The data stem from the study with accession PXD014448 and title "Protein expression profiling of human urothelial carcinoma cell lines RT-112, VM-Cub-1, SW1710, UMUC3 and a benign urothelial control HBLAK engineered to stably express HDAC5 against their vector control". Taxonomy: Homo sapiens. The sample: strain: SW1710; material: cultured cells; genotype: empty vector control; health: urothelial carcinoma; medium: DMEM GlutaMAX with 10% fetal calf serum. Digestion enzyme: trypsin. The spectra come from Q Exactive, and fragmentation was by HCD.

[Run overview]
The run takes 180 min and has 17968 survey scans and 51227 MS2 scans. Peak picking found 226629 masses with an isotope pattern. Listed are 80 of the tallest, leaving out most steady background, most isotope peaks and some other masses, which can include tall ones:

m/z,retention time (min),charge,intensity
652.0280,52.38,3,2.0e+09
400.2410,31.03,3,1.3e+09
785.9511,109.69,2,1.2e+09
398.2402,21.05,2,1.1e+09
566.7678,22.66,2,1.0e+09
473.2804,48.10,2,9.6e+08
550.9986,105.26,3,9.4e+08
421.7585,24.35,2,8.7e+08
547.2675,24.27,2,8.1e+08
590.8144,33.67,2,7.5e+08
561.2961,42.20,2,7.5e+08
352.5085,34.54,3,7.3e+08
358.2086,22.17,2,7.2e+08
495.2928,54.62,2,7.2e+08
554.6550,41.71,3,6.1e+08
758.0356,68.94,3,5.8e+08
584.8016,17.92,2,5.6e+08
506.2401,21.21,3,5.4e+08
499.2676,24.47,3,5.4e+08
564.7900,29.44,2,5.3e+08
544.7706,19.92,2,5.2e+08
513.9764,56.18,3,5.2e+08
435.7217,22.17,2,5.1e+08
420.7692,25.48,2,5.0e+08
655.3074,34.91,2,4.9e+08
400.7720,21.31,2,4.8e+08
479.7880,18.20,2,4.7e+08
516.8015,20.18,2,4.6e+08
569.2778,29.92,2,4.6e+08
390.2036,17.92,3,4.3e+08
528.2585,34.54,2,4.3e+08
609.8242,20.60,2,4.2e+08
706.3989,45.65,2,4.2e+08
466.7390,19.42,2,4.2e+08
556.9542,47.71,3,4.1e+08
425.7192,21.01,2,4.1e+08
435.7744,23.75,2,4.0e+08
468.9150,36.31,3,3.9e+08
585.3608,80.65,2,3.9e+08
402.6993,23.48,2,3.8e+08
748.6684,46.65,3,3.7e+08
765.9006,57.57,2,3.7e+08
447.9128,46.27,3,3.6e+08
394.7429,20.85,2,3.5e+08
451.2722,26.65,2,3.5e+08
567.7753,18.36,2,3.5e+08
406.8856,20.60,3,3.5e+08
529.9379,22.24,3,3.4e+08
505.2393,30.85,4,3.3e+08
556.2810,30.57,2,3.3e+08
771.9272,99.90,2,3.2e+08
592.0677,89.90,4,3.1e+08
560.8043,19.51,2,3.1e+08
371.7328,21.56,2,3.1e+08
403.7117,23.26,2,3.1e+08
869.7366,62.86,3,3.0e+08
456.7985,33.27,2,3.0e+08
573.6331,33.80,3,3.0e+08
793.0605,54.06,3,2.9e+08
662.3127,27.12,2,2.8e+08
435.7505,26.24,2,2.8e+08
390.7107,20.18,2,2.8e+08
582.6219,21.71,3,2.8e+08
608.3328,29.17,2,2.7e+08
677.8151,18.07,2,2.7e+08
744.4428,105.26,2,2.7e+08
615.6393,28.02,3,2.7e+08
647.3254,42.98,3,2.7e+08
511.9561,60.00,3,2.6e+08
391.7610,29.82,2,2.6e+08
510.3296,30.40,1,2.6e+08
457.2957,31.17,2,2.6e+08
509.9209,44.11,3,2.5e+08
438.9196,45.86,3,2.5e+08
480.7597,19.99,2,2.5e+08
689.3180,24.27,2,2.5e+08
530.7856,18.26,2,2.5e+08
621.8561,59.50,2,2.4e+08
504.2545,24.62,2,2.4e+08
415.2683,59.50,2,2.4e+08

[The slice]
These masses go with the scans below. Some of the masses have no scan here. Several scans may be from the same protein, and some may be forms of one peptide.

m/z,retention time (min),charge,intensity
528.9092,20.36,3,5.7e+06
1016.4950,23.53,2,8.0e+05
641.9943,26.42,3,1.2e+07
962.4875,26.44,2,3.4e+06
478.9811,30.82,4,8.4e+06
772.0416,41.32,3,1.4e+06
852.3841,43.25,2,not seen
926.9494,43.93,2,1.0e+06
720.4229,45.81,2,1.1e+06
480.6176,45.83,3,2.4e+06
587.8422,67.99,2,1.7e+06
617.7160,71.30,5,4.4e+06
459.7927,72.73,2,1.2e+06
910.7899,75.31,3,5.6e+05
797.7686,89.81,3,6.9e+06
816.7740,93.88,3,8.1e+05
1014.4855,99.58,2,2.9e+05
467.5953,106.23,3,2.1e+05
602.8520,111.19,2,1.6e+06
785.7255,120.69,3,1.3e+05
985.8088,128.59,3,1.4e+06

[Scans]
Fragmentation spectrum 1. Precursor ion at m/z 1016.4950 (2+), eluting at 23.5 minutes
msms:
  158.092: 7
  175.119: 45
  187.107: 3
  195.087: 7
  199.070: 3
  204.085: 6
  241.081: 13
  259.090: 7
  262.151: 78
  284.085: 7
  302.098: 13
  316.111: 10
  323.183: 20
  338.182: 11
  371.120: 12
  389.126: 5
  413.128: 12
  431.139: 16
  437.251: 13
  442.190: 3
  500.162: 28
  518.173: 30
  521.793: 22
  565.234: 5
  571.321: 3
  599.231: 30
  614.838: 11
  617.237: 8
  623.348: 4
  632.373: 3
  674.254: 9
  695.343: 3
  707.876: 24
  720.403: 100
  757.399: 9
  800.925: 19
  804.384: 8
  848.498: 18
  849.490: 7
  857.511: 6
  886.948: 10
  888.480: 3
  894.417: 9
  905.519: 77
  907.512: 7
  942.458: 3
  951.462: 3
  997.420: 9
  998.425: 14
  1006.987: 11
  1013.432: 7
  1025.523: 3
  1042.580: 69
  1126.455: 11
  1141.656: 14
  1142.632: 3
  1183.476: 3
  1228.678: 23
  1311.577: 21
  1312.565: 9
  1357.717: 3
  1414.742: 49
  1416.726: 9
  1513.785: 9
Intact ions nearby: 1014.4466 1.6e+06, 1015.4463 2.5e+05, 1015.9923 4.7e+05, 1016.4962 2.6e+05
Interpreted peaks: y1-NH3 (158.092), y1 (175.119), internal-SV (187.107), internal-HG (195.087), internal-EGD-H2O (284.085), internal-EGD (302.098), internal-HGK (323.183), y2 (338.182), y3 (437.251), y9 2+ (521.793), y10 2+ (571.321), y11 2+ (614.838), y5 (623.348), y13 2+ (707.876), y6 (720.403), y15 2+ (800.925), y7 (848.498), y17 2+ (886.948), y8 (905.519), y18-H2O 2+ (942.458), y18 2+ (951.462), y9 (1042.580), y10 (1141.656), y11 (1228.678), b13 (1312.565), y12 (1357.717), y13 (1414.742)
Likeliest peptide: [+43.0058]-SEGDSVGESVHGKPSVVYR
Confidence: very likely, 85%

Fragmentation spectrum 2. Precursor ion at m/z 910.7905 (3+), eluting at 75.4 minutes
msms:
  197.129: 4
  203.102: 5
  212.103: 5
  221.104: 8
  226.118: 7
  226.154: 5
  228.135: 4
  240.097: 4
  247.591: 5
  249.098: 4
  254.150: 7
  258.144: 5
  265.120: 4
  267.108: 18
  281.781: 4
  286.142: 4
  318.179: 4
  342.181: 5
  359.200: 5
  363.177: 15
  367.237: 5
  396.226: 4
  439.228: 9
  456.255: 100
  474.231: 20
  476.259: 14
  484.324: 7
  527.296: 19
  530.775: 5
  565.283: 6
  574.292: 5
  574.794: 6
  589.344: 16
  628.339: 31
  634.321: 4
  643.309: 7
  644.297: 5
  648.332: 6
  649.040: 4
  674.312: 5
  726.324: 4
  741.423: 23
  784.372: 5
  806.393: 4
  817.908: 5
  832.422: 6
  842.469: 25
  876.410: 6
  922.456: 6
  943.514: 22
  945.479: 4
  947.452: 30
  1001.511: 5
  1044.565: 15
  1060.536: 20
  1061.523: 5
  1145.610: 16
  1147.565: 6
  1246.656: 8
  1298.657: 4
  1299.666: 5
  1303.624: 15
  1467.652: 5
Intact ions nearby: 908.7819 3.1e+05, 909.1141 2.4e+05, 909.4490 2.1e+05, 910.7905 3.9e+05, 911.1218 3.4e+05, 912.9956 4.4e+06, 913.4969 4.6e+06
Interpreted peaks: internal-TT (203.102), b2 (226.118), y3-NH3 (342.181), y3 (359.200), b3 (363.177), y4-NH3 (439.228), y4 (456.255), b8 2+ (474.231), b4 (476.259), y5 (527.296), b9 2+ (530.775), b10-H2O 2+ (565.283), b10 2+ (574.292), b10 2+ M+1 (574.794), b5 (589.344), y6 (628.339), y7 (741.423), b14-H2O 2+ (784.372), b7 (832.422), y8 (842.469), y9 (943.514), b8 (947.452), y10 (1044.565), b9 (1060.536), y11 (1145.610), b10 (1147.565), y12 (1246.656), b12-H2O (1303.624), b13-NH3 (1467.652)
Likeliest peptide: [+57.0215]-PAHLLQDDISSSYTTTTTITAPPSR
Confidence: likely, 70%

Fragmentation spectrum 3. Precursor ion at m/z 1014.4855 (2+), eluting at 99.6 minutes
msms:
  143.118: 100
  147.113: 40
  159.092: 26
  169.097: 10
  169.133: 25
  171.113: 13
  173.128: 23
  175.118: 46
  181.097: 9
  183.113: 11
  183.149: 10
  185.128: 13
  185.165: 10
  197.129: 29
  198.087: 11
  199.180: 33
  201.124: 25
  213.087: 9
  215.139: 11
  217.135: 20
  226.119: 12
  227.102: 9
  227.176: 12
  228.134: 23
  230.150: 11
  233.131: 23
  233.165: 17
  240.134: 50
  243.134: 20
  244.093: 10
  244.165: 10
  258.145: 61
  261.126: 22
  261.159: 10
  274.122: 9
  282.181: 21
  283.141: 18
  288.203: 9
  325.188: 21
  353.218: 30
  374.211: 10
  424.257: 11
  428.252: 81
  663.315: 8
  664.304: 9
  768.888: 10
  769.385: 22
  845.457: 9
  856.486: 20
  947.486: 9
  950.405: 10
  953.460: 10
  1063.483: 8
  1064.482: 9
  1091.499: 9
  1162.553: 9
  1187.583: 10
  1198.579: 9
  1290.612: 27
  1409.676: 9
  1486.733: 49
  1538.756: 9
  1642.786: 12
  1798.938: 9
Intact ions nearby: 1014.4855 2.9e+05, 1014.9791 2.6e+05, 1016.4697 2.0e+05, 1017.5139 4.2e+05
Interpreted peaks: none made
Likeliest peptide: no confident match

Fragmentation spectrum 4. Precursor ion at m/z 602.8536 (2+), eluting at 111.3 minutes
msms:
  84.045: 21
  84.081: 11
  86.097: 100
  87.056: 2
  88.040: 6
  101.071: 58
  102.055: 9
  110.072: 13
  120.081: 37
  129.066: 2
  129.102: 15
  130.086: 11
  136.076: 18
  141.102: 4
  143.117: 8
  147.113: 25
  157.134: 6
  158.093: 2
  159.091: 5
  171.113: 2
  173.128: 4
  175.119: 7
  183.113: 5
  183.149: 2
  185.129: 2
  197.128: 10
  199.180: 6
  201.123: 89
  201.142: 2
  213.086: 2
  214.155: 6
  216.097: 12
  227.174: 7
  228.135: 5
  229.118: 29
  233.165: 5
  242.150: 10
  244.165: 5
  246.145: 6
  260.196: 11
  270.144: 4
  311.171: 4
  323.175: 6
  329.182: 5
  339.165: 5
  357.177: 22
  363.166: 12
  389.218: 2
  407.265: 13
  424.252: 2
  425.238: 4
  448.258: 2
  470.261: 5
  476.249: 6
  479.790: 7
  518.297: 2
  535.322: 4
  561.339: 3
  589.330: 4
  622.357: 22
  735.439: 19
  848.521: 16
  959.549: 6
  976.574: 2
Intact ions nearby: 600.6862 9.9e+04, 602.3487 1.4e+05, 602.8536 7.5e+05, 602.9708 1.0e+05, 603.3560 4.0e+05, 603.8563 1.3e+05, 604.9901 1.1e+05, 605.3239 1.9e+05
Interpreted peaks: imm Q-NH3 (84.045), imm K-NH3 (84.081), imm L/I (86.097), a1 (88.040), imm Q (101.071), imm F (120.081), y1-H2O (129.102), y1-NH3 (130.086), y1 (147.113), internal-LL-CO (199.180), a2 (201.123), internal-LQ-CO (214.155), internal-SQ (216.097), internal-LL (227.174), b2 (229.118), internal-LQ (242.150), y2 (260.196), a3 (329.182), b3-H2O (339.165), b3 (357.177), internal-SQF (363.166), internal-QFL (389.218), y3 (407.265), b4 (470.261), internal-LSQF (476.249), y8-H2O 2+ (479.790), y4-NH3 (518.297), y4 (535.322), y5 (622.357), y6 (735.439), y7 (848.521), y8-NH3 (959.549), y8 (976.574)
Likeliest peptide: DLQLLSQFLK
Confidence: near certain, 99%

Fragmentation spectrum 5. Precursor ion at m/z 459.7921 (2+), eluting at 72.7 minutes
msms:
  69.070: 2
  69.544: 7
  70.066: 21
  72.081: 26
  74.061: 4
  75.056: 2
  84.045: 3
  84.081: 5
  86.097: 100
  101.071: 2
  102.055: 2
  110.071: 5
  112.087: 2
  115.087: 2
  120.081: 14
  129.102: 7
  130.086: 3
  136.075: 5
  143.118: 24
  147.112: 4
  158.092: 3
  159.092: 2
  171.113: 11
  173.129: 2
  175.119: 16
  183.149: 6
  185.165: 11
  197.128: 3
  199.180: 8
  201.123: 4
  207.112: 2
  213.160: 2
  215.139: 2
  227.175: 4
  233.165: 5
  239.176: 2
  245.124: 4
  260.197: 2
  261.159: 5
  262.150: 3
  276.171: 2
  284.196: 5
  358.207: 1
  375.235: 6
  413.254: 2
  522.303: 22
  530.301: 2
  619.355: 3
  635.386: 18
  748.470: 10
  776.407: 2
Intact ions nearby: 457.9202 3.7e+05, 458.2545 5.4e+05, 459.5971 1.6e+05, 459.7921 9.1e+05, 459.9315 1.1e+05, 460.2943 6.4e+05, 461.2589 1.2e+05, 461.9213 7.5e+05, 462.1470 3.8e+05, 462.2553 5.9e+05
Interpreted peaks: imm L/I (86.097), imm R-NH3 (112.087), imm F (120.081), a2 (143.118), y1-NH3 (158.092), b2 (171.113), internal-IS-CO (173.129), y1 (175.119), internal-II-CO (199.180), internal-IS (201.123), internal-II (227.175), internal-LF-CO (233.165), y2-NH3 (245.124), internal-LF (261.159), y2 (262.150), b3 (284.196), y3-NH3 (358.207), y3 (375.235), y4 (522.303), y5 (635.386), y6 (748.470)
Likeliest peptide: GIILFISR
Confidence: near certain, 99%

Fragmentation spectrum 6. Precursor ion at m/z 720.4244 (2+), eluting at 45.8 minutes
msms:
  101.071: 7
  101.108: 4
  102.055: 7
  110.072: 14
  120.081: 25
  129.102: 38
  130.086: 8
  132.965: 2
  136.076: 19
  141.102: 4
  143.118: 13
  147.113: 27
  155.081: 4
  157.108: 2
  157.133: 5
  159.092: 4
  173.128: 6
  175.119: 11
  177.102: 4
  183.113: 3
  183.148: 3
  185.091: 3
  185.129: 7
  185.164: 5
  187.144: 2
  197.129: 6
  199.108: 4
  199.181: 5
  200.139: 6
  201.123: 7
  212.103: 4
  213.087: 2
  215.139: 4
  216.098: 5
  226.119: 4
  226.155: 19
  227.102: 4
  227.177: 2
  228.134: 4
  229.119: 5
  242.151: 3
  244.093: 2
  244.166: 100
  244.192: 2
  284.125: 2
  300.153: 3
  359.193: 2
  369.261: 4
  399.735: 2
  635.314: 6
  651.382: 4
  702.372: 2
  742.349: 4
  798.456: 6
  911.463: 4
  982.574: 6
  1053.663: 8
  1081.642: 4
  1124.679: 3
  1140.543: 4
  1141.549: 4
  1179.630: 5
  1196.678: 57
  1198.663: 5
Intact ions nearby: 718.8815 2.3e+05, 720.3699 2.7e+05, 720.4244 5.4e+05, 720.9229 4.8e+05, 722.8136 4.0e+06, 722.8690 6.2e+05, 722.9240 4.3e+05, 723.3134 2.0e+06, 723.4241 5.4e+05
Interpreted peaks: imm Q (101.071), imm K (101.108), imm F (120.081), y1-H2O (129.102), y1-NH3 (130.086), y1 (147.113), internal-PG (155.081), internal-LA-CO (157.133), internal-DP-CO (185.091), internal-LA (185.129), internal-VP (197.129), internal-DP (213.087), y2-H2O (226.155), y2 (244.166), y3 (359.193), b3 (369.261), b7 2+ (399.735), b7 (798.456), b9 (982.574), a10 (1053.663), b10 (1081.642), b11 (1196.678)
Likeliest peptide: RIVPGQFLAVDPK
Confidence: near certain, 99%
Probably mixed in: ADLTEYLSTHYK (2+), giving b3 (300.153), y5 (635.314), y7 (911.463), y9 (1141.549)

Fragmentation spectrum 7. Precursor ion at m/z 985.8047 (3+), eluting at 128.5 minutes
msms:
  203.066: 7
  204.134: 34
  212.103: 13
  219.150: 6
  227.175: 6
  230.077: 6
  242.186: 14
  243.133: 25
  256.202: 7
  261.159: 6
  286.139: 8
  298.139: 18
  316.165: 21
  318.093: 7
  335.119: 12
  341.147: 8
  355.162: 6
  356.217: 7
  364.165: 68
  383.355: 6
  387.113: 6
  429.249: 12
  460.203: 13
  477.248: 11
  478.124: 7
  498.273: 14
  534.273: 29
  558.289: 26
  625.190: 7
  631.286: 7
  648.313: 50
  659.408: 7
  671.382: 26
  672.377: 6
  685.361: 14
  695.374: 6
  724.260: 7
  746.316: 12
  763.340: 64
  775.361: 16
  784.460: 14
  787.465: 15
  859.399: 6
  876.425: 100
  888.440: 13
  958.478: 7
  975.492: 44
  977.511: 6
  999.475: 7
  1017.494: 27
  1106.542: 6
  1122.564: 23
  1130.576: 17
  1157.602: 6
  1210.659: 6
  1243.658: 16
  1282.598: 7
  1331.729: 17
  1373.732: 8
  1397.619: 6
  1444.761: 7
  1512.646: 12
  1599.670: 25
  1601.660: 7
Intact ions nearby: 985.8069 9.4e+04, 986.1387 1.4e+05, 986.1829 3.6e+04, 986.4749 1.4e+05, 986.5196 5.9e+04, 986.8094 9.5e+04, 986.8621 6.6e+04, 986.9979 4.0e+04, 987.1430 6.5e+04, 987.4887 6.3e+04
Interpreted peaks: internal-DS (203.066), y2 (204.134), internal-LL (227.175), internal-DN (230.077), internal-LE (243.133), b3 (286.139), internal-PFA (316.165), internal-SDD (318.093), b4-H2O (355.162), internal-LEL (356.217), y3 (364.165), internal-PFAL (429.249), b5 (460.203), y4 (477.248), internal-SDDC[+57.0215] (478.124), y5 (534.273), internal-PFALE (558.289), y6-NH3 (631.286), y6 (648.313), y7-NH3 (746.316), y7 (763.340), b8 (775.361), y8-NH3 (859.399), y8 (876.425), b9 (888.440), y9 (975.492), b10-H2O (999.475), b10 (1017.494), y10 (1122.564), b11 (1130.576), b12 (1243.658), y11 (1282.598), y12 (1397.619), y13 (1512.646), y14 (1599.670)
Likeliest peptide: VADSSPFALELLISDDC[+57.0215]FVLDNGLC[+57.0215]GK
Confidence: near certain, 99%

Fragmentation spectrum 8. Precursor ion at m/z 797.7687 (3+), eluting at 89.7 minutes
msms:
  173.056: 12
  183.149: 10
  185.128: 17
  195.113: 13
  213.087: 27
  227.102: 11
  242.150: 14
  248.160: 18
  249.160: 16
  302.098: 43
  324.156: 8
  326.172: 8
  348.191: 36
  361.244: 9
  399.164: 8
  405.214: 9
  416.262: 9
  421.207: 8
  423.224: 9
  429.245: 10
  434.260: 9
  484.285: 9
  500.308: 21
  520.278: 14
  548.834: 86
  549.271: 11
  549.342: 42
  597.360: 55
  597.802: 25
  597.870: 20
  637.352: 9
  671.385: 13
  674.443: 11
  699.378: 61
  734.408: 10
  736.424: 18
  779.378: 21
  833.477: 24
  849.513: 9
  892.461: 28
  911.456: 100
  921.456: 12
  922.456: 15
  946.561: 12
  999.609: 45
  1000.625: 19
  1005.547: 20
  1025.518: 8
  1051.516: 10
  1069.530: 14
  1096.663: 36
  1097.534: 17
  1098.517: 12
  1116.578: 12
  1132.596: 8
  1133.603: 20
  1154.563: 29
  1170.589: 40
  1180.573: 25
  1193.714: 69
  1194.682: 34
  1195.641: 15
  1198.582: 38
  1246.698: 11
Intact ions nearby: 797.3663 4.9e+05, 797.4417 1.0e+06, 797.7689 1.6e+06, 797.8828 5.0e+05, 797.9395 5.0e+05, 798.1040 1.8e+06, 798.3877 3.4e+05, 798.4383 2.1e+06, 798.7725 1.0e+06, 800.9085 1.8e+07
Interpreted peaks: internal-PP (195.113), internal-PD (213.087), internal-PE (227.102), y2 (248.160), internal-PPE (324.156), internal-PEV (326.172), y3 (361.244), internal-PDW (399.164), internal-PPPE (421.207), internal-PPEV (423.224), b4 (484.285), y9 2+ (500.308), internal-PPPEV (520.278), y10 2+ (548.834), b9 2+ (549.271), y11 2+ (597.360), internal-PPEVTL (637.352), a6 (671.385), y6 (674.443), b6 (699.378), b8 (911.456), y9 (999.609), y10 (1096.663), b9 (1097.534), a10 (1170.589), b10-H2O (1180.573), y11 (1193.714), b10 (1198.582)
Likeliest peptide: VREVSQPDWTPPPEVTLVLTK
Confidence: near certain, 99%
Probably mixed in: LAYLQILSEETSVK (2+), giving b2 (185.128), b3 (348.191), y4 (434.260), y7 (779.378), y8 (892.461), y9 (1005.547), y10 (1133.603)

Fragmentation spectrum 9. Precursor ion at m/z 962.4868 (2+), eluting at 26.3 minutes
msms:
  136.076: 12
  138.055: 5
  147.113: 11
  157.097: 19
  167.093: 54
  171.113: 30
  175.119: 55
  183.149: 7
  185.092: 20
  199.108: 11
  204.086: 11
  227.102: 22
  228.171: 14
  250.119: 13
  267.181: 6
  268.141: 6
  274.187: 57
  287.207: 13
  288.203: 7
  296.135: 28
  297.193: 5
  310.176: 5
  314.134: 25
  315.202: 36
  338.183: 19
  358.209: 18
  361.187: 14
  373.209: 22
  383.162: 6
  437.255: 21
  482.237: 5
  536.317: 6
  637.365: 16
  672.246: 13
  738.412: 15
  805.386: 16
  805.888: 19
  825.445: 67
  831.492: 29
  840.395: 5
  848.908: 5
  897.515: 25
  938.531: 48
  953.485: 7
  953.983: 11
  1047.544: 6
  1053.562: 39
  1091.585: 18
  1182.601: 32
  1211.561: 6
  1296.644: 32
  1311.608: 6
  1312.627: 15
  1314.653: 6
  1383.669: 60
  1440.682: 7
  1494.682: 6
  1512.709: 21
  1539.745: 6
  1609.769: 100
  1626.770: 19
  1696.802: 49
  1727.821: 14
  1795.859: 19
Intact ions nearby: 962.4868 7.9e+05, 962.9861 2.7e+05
Interpreted peaks: imm Y (136.076), internal-SP-CO (157.097), y1 (175.119), internal-SP (185.092), internal-PE-CO (199.108), internal-PE (227.102), b2 (228.171), a3 (287.207), b3-H2O (297.193), internal-SPE (314.134), b3 (315.202), y2 (338.183), y3 (437.255), y4 (536.317), y5 (637.365), internal-PESNED (672.246), y6 (738.412), y14 2+ (805.386), y14 2+ M+1 (805.888), y7 (825.445), y15-NH3 2+ (840.395), y15 2+ (848.908), y8 (938.531), parent-H2O 2+ (953.485), parent-NH3 2+ (953.983), y9 (1053.562), y10 (1182.601), y11 (1296.644), y12 (1383.669), y13 (1512.709), y14 (1609.769), y15 (1696.802), y16 (1795.859)
Likeliest peptide: KVSPESNEDISTTVVYR
Confidence: near certain, 99%

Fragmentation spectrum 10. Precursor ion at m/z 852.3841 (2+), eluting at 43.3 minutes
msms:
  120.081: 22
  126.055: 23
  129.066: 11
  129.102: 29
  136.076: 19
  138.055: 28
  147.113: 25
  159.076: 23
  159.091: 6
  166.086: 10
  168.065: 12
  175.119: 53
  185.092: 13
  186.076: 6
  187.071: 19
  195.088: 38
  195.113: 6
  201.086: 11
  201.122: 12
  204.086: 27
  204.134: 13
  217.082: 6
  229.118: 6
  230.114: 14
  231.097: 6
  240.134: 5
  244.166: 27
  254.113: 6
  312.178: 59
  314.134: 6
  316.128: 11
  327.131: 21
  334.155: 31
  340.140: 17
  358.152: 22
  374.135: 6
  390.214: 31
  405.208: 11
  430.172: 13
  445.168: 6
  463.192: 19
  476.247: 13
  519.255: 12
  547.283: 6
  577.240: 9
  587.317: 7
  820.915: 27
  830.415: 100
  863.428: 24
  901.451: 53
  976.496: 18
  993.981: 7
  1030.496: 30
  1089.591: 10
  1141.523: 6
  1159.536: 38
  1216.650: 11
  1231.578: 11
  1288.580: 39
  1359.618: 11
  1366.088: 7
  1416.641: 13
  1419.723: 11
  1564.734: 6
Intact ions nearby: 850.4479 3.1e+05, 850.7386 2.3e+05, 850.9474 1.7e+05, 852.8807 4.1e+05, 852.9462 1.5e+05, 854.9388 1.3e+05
Interpreted peaks: a2 (159.076), imm W (159.091), y1 (175.119), b2 (187.071), internal-ATG (230.114), b4-H2O (327.131), y3 (405.208), y4 (476.247), y5 (547.283), y7 (830.415), y8 (901.451), y9 (1030.496), y10-H2O (1141.523), y10 (1159.536), y11 (1288.580), y12 (1359.618), y13 (1416.641)
Likeliest peptide: DATGAEEEAPWAATER
Confidence: near certain, 99%

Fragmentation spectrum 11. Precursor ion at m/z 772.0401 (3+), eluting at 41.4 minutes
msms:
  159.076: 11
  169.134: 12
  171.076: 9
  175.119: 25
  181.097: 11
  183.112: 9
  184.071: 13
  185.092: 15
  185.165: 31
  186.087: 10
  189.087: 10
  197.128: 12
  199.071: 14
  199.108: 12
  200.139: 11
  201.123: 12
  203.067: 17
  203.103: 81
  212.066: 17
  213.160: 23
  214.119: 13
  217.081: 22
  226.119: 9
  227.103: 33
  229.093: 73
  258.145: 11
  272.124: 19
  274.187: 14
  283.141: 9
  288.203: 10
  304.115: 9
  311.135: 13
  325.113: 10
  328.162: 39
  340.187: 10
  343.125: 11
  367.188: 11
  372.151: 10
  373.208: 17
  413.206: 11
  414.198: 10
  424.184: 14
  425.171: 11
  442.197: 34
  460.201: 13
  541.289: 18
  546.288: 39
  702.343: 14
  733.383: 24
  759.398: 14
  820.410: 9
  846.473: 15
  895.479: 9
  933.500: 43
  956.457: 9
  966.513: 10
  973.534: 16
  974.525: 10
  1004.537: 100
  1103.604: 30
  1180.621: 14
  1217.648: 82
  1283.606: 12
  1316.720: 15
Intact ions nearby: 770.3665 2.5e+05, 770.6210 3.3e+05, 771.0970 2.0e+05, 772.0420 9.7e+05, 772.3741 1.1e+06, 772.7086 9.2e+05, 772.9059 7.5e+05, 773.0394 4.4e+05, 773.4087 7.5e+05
Interpreted peaks: y2-H2O (185.092), y2 (203.103), b3 (272.124), b5-H2O (442.197), b5 (460.201), b17 2+ (820.410)
Likeliest peptide: VGDSTPVSEKPVSAAVDANASESP
Confidence: toss-up, 60%

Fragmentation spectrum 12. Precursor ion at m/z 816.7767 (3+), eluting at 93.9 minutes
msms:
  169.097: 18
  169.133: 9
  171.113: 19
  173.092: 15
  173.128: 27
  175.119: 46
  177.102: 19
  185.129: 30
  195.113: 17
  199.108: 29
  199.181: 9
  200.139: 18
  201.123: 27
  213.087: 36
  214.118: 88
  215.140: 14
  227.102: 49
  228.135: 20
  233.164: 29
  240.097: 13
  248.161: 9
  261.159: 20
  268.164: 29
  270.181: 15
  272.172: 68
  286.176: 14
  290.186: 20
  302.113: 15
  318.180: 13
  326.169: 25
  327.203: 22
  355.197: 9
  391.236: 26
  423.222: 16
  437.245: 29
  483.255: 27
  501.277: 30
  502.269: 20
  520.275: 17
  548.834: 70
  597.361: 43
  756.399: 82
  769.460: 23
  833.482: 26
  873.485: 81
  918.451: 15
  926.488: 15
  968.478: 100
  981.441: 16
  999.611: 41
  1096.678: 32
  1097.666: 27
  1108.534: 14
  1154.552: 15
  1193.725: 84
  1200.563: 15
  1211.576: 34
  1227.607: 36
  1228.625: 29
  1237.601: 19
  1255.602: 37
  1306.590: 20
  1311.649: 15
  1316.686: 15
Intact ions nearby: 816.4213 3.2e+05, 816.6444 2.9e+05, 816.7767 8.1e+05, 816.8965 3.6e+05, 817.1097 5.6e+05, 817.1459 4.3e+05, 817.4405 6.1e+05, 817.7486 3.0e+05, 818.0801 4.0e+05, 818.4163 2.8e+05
Interpreted peaks: none made
Likeliest peptide: unknown

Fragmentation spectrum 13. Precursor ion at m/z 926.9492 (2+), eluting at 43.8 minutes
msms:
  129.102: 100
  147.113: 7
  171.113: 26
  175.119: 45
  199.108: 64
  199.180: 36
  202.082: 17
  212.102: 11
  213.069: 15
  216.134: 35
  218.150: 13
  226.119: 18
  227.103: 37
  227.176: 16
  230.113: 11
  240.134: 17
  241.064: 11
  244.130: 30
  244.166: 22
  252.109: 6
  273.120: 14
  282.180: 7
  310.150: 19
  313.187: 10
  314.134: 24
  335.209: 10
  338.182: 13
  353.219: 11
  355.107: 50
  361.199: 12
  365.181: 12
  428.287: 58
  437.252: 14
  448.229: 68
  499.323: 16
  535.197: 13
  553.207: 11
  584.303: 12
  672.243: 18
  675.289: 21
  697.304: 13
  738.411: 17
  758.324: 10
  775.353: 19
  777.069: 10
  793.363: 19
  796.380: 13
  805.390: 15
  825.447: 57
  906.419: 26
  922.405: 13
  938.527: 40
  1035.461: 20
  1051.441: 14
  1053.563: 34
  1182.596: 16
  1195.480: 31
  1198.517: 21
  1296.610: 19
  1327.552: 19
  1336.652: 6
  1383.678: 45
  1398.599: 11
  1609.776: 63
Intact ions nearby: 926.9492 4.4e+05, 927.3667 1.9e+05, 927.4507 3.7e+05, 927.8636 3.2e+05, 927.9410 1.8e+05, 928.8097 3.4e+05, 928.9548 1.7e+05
Relative to scan 9, the neutral mass is about 71.08 Da lighter. Shared peaks include that scan's y6, y7, y8, y9, y10, y12, y14 and y14 2+. Shifted by that mass: that scan's b3 to 244.130 (b2 here).
Interpreted peaks: a1 (129.102), y1 (175.119), a2 (216.134), b2-H2O (226.119), b2 (244.130), a3 (313.187), internal-SPE (314.134), y2 (338.182), y3 (437.252), internal-PESNED (672.243), y6 (738.411), y14-H2O 2+ (796.380), y14 2+ (805.390), y7 (825.447), y8 (938.527), y9 (1053.563), y10 (1182.596), b11-H2O (1198.517), y12 (1383.678), y14 (1609.776)
Likeliest peptide: [+57.0215]-VSPESNEDISTTVVYR
Confidence: likely, 70%

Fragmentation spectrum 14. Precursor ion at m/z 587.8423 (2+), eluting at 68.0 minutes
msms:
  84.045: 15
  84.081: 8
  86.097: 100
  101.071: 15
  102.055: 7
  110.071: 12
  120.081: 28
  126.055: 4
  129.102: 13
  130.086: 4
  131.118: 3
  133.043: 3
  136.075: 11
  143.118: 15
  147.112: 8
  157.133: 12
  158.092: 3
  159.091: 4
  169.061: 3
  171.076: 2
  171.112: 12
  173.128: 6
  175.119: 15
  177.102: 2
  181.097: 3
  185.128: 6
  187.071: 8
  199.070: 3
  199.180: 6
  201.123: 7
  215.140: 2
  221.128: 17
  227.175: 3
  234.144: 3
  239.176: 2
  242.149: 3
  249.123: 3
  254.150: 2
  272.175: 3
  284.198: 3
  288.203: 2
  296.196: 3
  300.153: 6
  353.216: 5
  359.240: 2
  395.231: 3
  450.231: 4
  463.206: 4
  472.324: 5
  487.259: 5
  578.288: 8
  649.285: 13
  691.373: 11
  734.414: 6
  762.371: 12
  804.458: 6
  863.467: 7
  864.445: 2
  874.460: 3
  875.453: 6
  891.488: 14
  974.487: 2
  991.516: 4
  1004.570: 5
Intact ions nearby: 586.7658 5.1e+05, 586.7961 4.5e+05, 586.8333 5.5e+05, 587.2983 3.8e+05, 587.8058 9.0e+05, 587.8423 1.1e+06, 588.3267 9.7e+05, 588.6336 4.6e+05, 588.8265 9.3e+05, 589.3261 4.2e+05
Interpreted peaks: imm Q-NH3 (84.045), imm L/I (86.097), imm Q (101.071), a2 (143.118), y1-NH3 (158.092), b2 (171.112), y1 (175.119), b3 (284.198), b4-H2O (353.216), y4 (450.231), y5 (578.288), y6 (691.373), y7 (804.458), y8-NH3 (874.460), y8 (891.488), y9 (1004.570)
Likeliest peptide: GILSLIQSSTR
Confidence: near certain, 99%
Probably mixed in: ALQEFDLALR (2+), giving b2 (185.128), y2 (288.203), y3 (359.240), y4 (472.324), y7 (863.467), y8 (991.516)

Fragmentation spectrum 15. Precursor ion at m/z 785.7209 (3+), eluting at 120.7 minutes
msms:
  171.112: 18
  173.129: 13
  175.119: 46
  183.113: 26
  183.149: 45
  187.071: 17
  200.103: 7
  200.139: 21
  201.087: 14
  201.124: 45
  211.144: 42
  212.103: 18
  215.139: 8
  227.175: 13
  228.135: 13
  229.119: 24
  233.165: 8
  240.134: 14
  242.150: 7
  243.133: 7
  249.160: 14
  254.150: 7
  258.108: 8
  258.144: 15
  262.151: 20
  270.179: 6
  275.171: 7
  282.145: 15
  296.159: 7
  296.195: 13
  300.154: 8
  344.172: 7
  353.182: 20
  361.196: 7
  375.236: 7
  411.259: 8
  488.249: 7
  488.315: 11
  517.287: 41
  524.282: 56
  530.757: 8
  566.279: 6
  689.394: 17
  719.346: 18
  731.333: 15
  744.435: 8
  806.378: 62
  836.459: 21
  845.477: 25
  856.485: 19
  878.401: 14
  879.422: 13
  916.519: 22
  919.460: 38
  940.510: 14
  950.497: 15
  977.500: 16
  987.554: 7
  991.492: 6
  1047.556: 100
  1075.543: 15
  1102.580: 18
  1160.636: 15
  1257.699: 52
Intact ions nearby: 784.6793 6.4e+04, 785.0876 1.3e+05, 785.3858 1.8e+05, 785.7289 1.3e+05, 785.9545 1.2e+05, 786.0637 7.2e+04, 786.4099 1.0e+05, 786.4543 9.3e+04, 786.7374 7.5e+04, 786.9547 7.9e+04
Interpreted peaks: y1 (175.119), b2 (212.103), internal-AEG (258.108), internal-GVL (270.179), y2-NH3 (344.172), y2 (361.196), b4 (488.249), y4 (517.287), y6 (719.346), b6 (731.333), y7 (806.378), b7 (878.401), y8 (919.460), b8 (991.492), y10 (1075.543)
Likeliest peptide: NPYLQDFLSAEGVLSSDGVWR isolated at M+2
Confidence: near certain, 99%

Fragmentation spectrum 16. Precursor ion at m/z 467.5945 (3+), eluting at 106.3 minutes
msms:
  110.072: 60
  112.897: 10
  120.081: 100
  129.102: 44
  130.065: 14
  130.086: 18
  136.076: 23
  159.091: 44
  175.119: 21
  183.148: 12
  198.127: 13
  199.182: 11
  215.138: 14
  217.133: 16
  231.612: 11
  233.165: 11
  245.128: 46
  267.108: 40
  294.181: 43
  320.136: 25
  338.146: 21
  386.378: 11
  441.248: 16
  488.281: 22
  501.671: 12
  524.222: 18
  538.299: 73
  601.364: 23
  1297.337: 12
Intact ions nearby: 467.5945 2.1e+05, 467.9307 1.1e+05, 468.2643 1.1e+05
Interpreted peaks: imm H (110.072), imm F (120.081), y1-H2O (129.102), y1-NH3 (130.086), imm W (159.091), internal-PF-CO (217.133), internal-PF (245.128), b2 (267.108), y2 (294.181), b3-H2O (320.136), b3 (338.146), y3 (441.248), b4 (524.222), y4 (538.299)
Likeliest peptide: HEAWLLLPFFK
Confidence: near certain, 99%

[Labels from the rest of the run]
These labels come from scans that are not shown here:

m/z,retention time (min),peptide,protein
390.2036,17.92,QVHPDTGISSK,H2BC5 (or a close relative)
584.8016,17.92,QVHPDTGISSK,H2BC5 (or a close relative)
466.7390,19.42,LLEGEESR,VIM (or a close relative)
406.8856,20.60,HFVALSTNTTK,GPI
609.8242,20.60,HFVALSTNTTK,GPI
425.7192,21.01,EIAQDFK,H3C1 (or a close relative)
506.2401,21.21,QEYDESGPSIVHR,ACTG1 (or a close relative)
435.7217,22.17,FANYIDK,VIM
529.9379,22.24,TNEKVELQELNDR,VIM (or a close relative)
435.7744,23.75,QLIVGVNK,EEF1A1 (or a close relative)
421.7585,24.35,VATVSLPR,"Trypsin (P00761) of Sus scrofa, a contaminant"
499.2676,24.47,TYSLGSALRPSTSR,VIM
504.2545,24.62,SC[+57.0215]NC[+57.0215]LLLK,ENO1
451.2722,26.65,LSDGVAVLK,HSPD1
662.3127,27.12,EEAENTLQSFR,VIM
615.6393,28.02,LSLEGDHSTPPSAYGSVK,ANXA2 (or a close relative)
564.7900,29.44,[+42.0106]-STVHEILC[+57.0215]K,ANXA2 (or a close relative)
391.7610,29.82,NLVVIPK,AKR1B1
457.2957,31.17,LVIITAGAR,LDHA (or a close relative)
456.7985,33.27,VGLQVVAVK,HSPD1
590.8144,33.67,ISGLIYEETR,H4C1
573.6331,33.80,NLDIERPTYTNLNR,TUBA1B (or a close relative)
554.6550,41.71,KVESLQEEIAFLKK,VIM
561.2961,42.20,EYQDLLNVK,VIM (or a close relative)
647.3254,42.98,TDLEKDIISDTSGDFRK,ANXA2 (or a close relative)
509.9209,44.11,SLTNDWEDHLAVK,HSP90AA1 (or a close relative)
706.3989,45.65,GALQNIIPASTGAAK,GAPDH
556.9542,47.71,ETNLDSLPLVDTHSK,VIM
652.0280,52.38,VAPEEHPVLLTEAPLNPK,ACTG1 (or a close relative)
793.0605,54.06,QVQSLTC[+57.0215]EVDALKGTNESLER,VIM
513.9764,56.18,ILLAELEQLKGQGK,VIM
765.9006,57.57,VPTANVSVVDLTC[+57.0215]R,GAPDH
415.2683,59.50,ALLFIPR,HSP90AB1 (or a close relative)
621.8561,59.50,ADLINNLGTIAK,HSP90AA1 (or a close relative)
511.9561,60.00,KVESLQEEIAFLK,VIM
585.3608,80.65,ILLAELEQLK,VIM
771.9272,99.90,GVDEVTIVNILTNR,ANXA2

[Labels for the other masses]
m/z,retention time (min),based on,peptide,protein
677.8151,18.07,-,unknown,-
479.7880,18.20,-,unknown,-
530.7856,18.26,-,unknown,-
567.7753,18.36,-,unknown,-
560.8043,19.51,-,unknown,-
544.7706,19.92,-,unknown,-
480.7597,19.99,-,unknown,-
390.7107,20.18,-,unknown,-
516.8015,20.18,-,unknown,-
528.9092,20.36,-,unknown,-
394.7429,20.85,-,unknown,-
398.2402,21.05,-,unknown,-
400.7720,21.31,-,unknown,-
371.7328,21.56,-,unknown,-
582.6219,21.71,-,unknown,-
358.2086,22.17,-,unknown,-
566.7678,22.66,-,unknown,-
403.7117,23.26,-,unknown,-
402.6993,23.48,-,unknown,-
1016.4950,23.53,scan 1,[+43.0058]-SEGDSVGESVHGKPSVVYR,RER1
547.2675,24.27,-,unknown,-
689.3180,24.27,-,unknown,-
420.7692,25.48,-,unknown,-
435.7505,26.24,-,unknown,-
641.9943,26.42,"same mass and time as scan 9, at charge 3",KVSPESNEDISTTVVYR,GLS
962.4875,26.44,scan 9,KVSPESNEDISTTVVYR,GLS
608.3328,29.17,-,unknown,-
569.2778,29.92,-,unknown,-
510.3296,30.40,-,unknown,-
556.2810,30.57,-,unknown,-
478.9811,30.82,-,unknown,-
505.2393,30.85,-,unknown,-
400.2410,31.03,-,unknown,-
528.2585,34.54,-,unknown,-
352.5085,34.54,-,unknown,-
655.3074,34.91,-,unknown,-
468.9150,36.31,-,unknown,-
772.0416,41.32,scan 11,VGDSTPVSEKPVSAAVDANASESP (uncertain),"GORASP2, if the peptide is right"
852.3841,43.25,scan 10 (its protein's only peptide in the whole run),DATGAEEEAPWAATER,MCAT (rests on one peptide)
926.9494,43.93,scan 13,[+57.0215]-VSPESNEDISTTVVYR (uncertain),"GLS, if the peptide is right"
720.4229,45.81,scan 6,RIVPGQFLAVDPK,SF3B3
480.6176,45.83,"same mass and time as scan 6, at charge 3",RIVPGQFLAVDPK,SF3B3
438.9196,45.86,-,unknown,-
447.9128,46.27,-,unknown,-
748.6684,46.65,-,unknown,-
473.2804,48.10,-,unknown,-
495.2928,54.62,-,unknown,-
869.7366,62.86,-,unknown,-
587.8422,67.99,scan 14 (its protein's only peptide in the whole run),GILSLIQSSTR,MFF (rests on one peptide)
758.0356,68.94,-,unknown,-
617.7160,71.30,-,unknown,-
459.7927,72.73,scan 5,GIILFISR,MRPS2
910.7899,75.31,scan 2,[+57.0215]-PAHLLQDDISSSYTTTTTITAPPSR (uncertain),"SCD, if the peptide is right"
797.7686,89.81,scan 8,VREVSQPDWTPPPEVTLVLTK,PDIA4
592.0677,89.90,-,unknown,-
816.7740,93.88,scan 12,unknown,-
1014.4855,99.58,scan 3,unknown,-
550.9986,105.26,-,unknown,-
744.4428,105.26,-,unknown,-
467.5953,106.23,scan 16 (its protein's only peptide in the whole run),HEAWLLLPFFK,STK16 (rests on one peptide)
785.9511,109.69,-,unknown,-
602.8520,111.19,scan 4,DLQLLSQFLK,ADGRG1
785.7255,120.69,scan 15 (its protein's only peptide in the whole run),NPYLQDFLSAEGVLSSDGVWR isolated at M+2,MSTO1 (rests on one peptide)
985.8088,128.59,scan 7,VADSSPFALELLISDDC[+57.0215]FVLDNGLC[+57.0215]GK,CAPG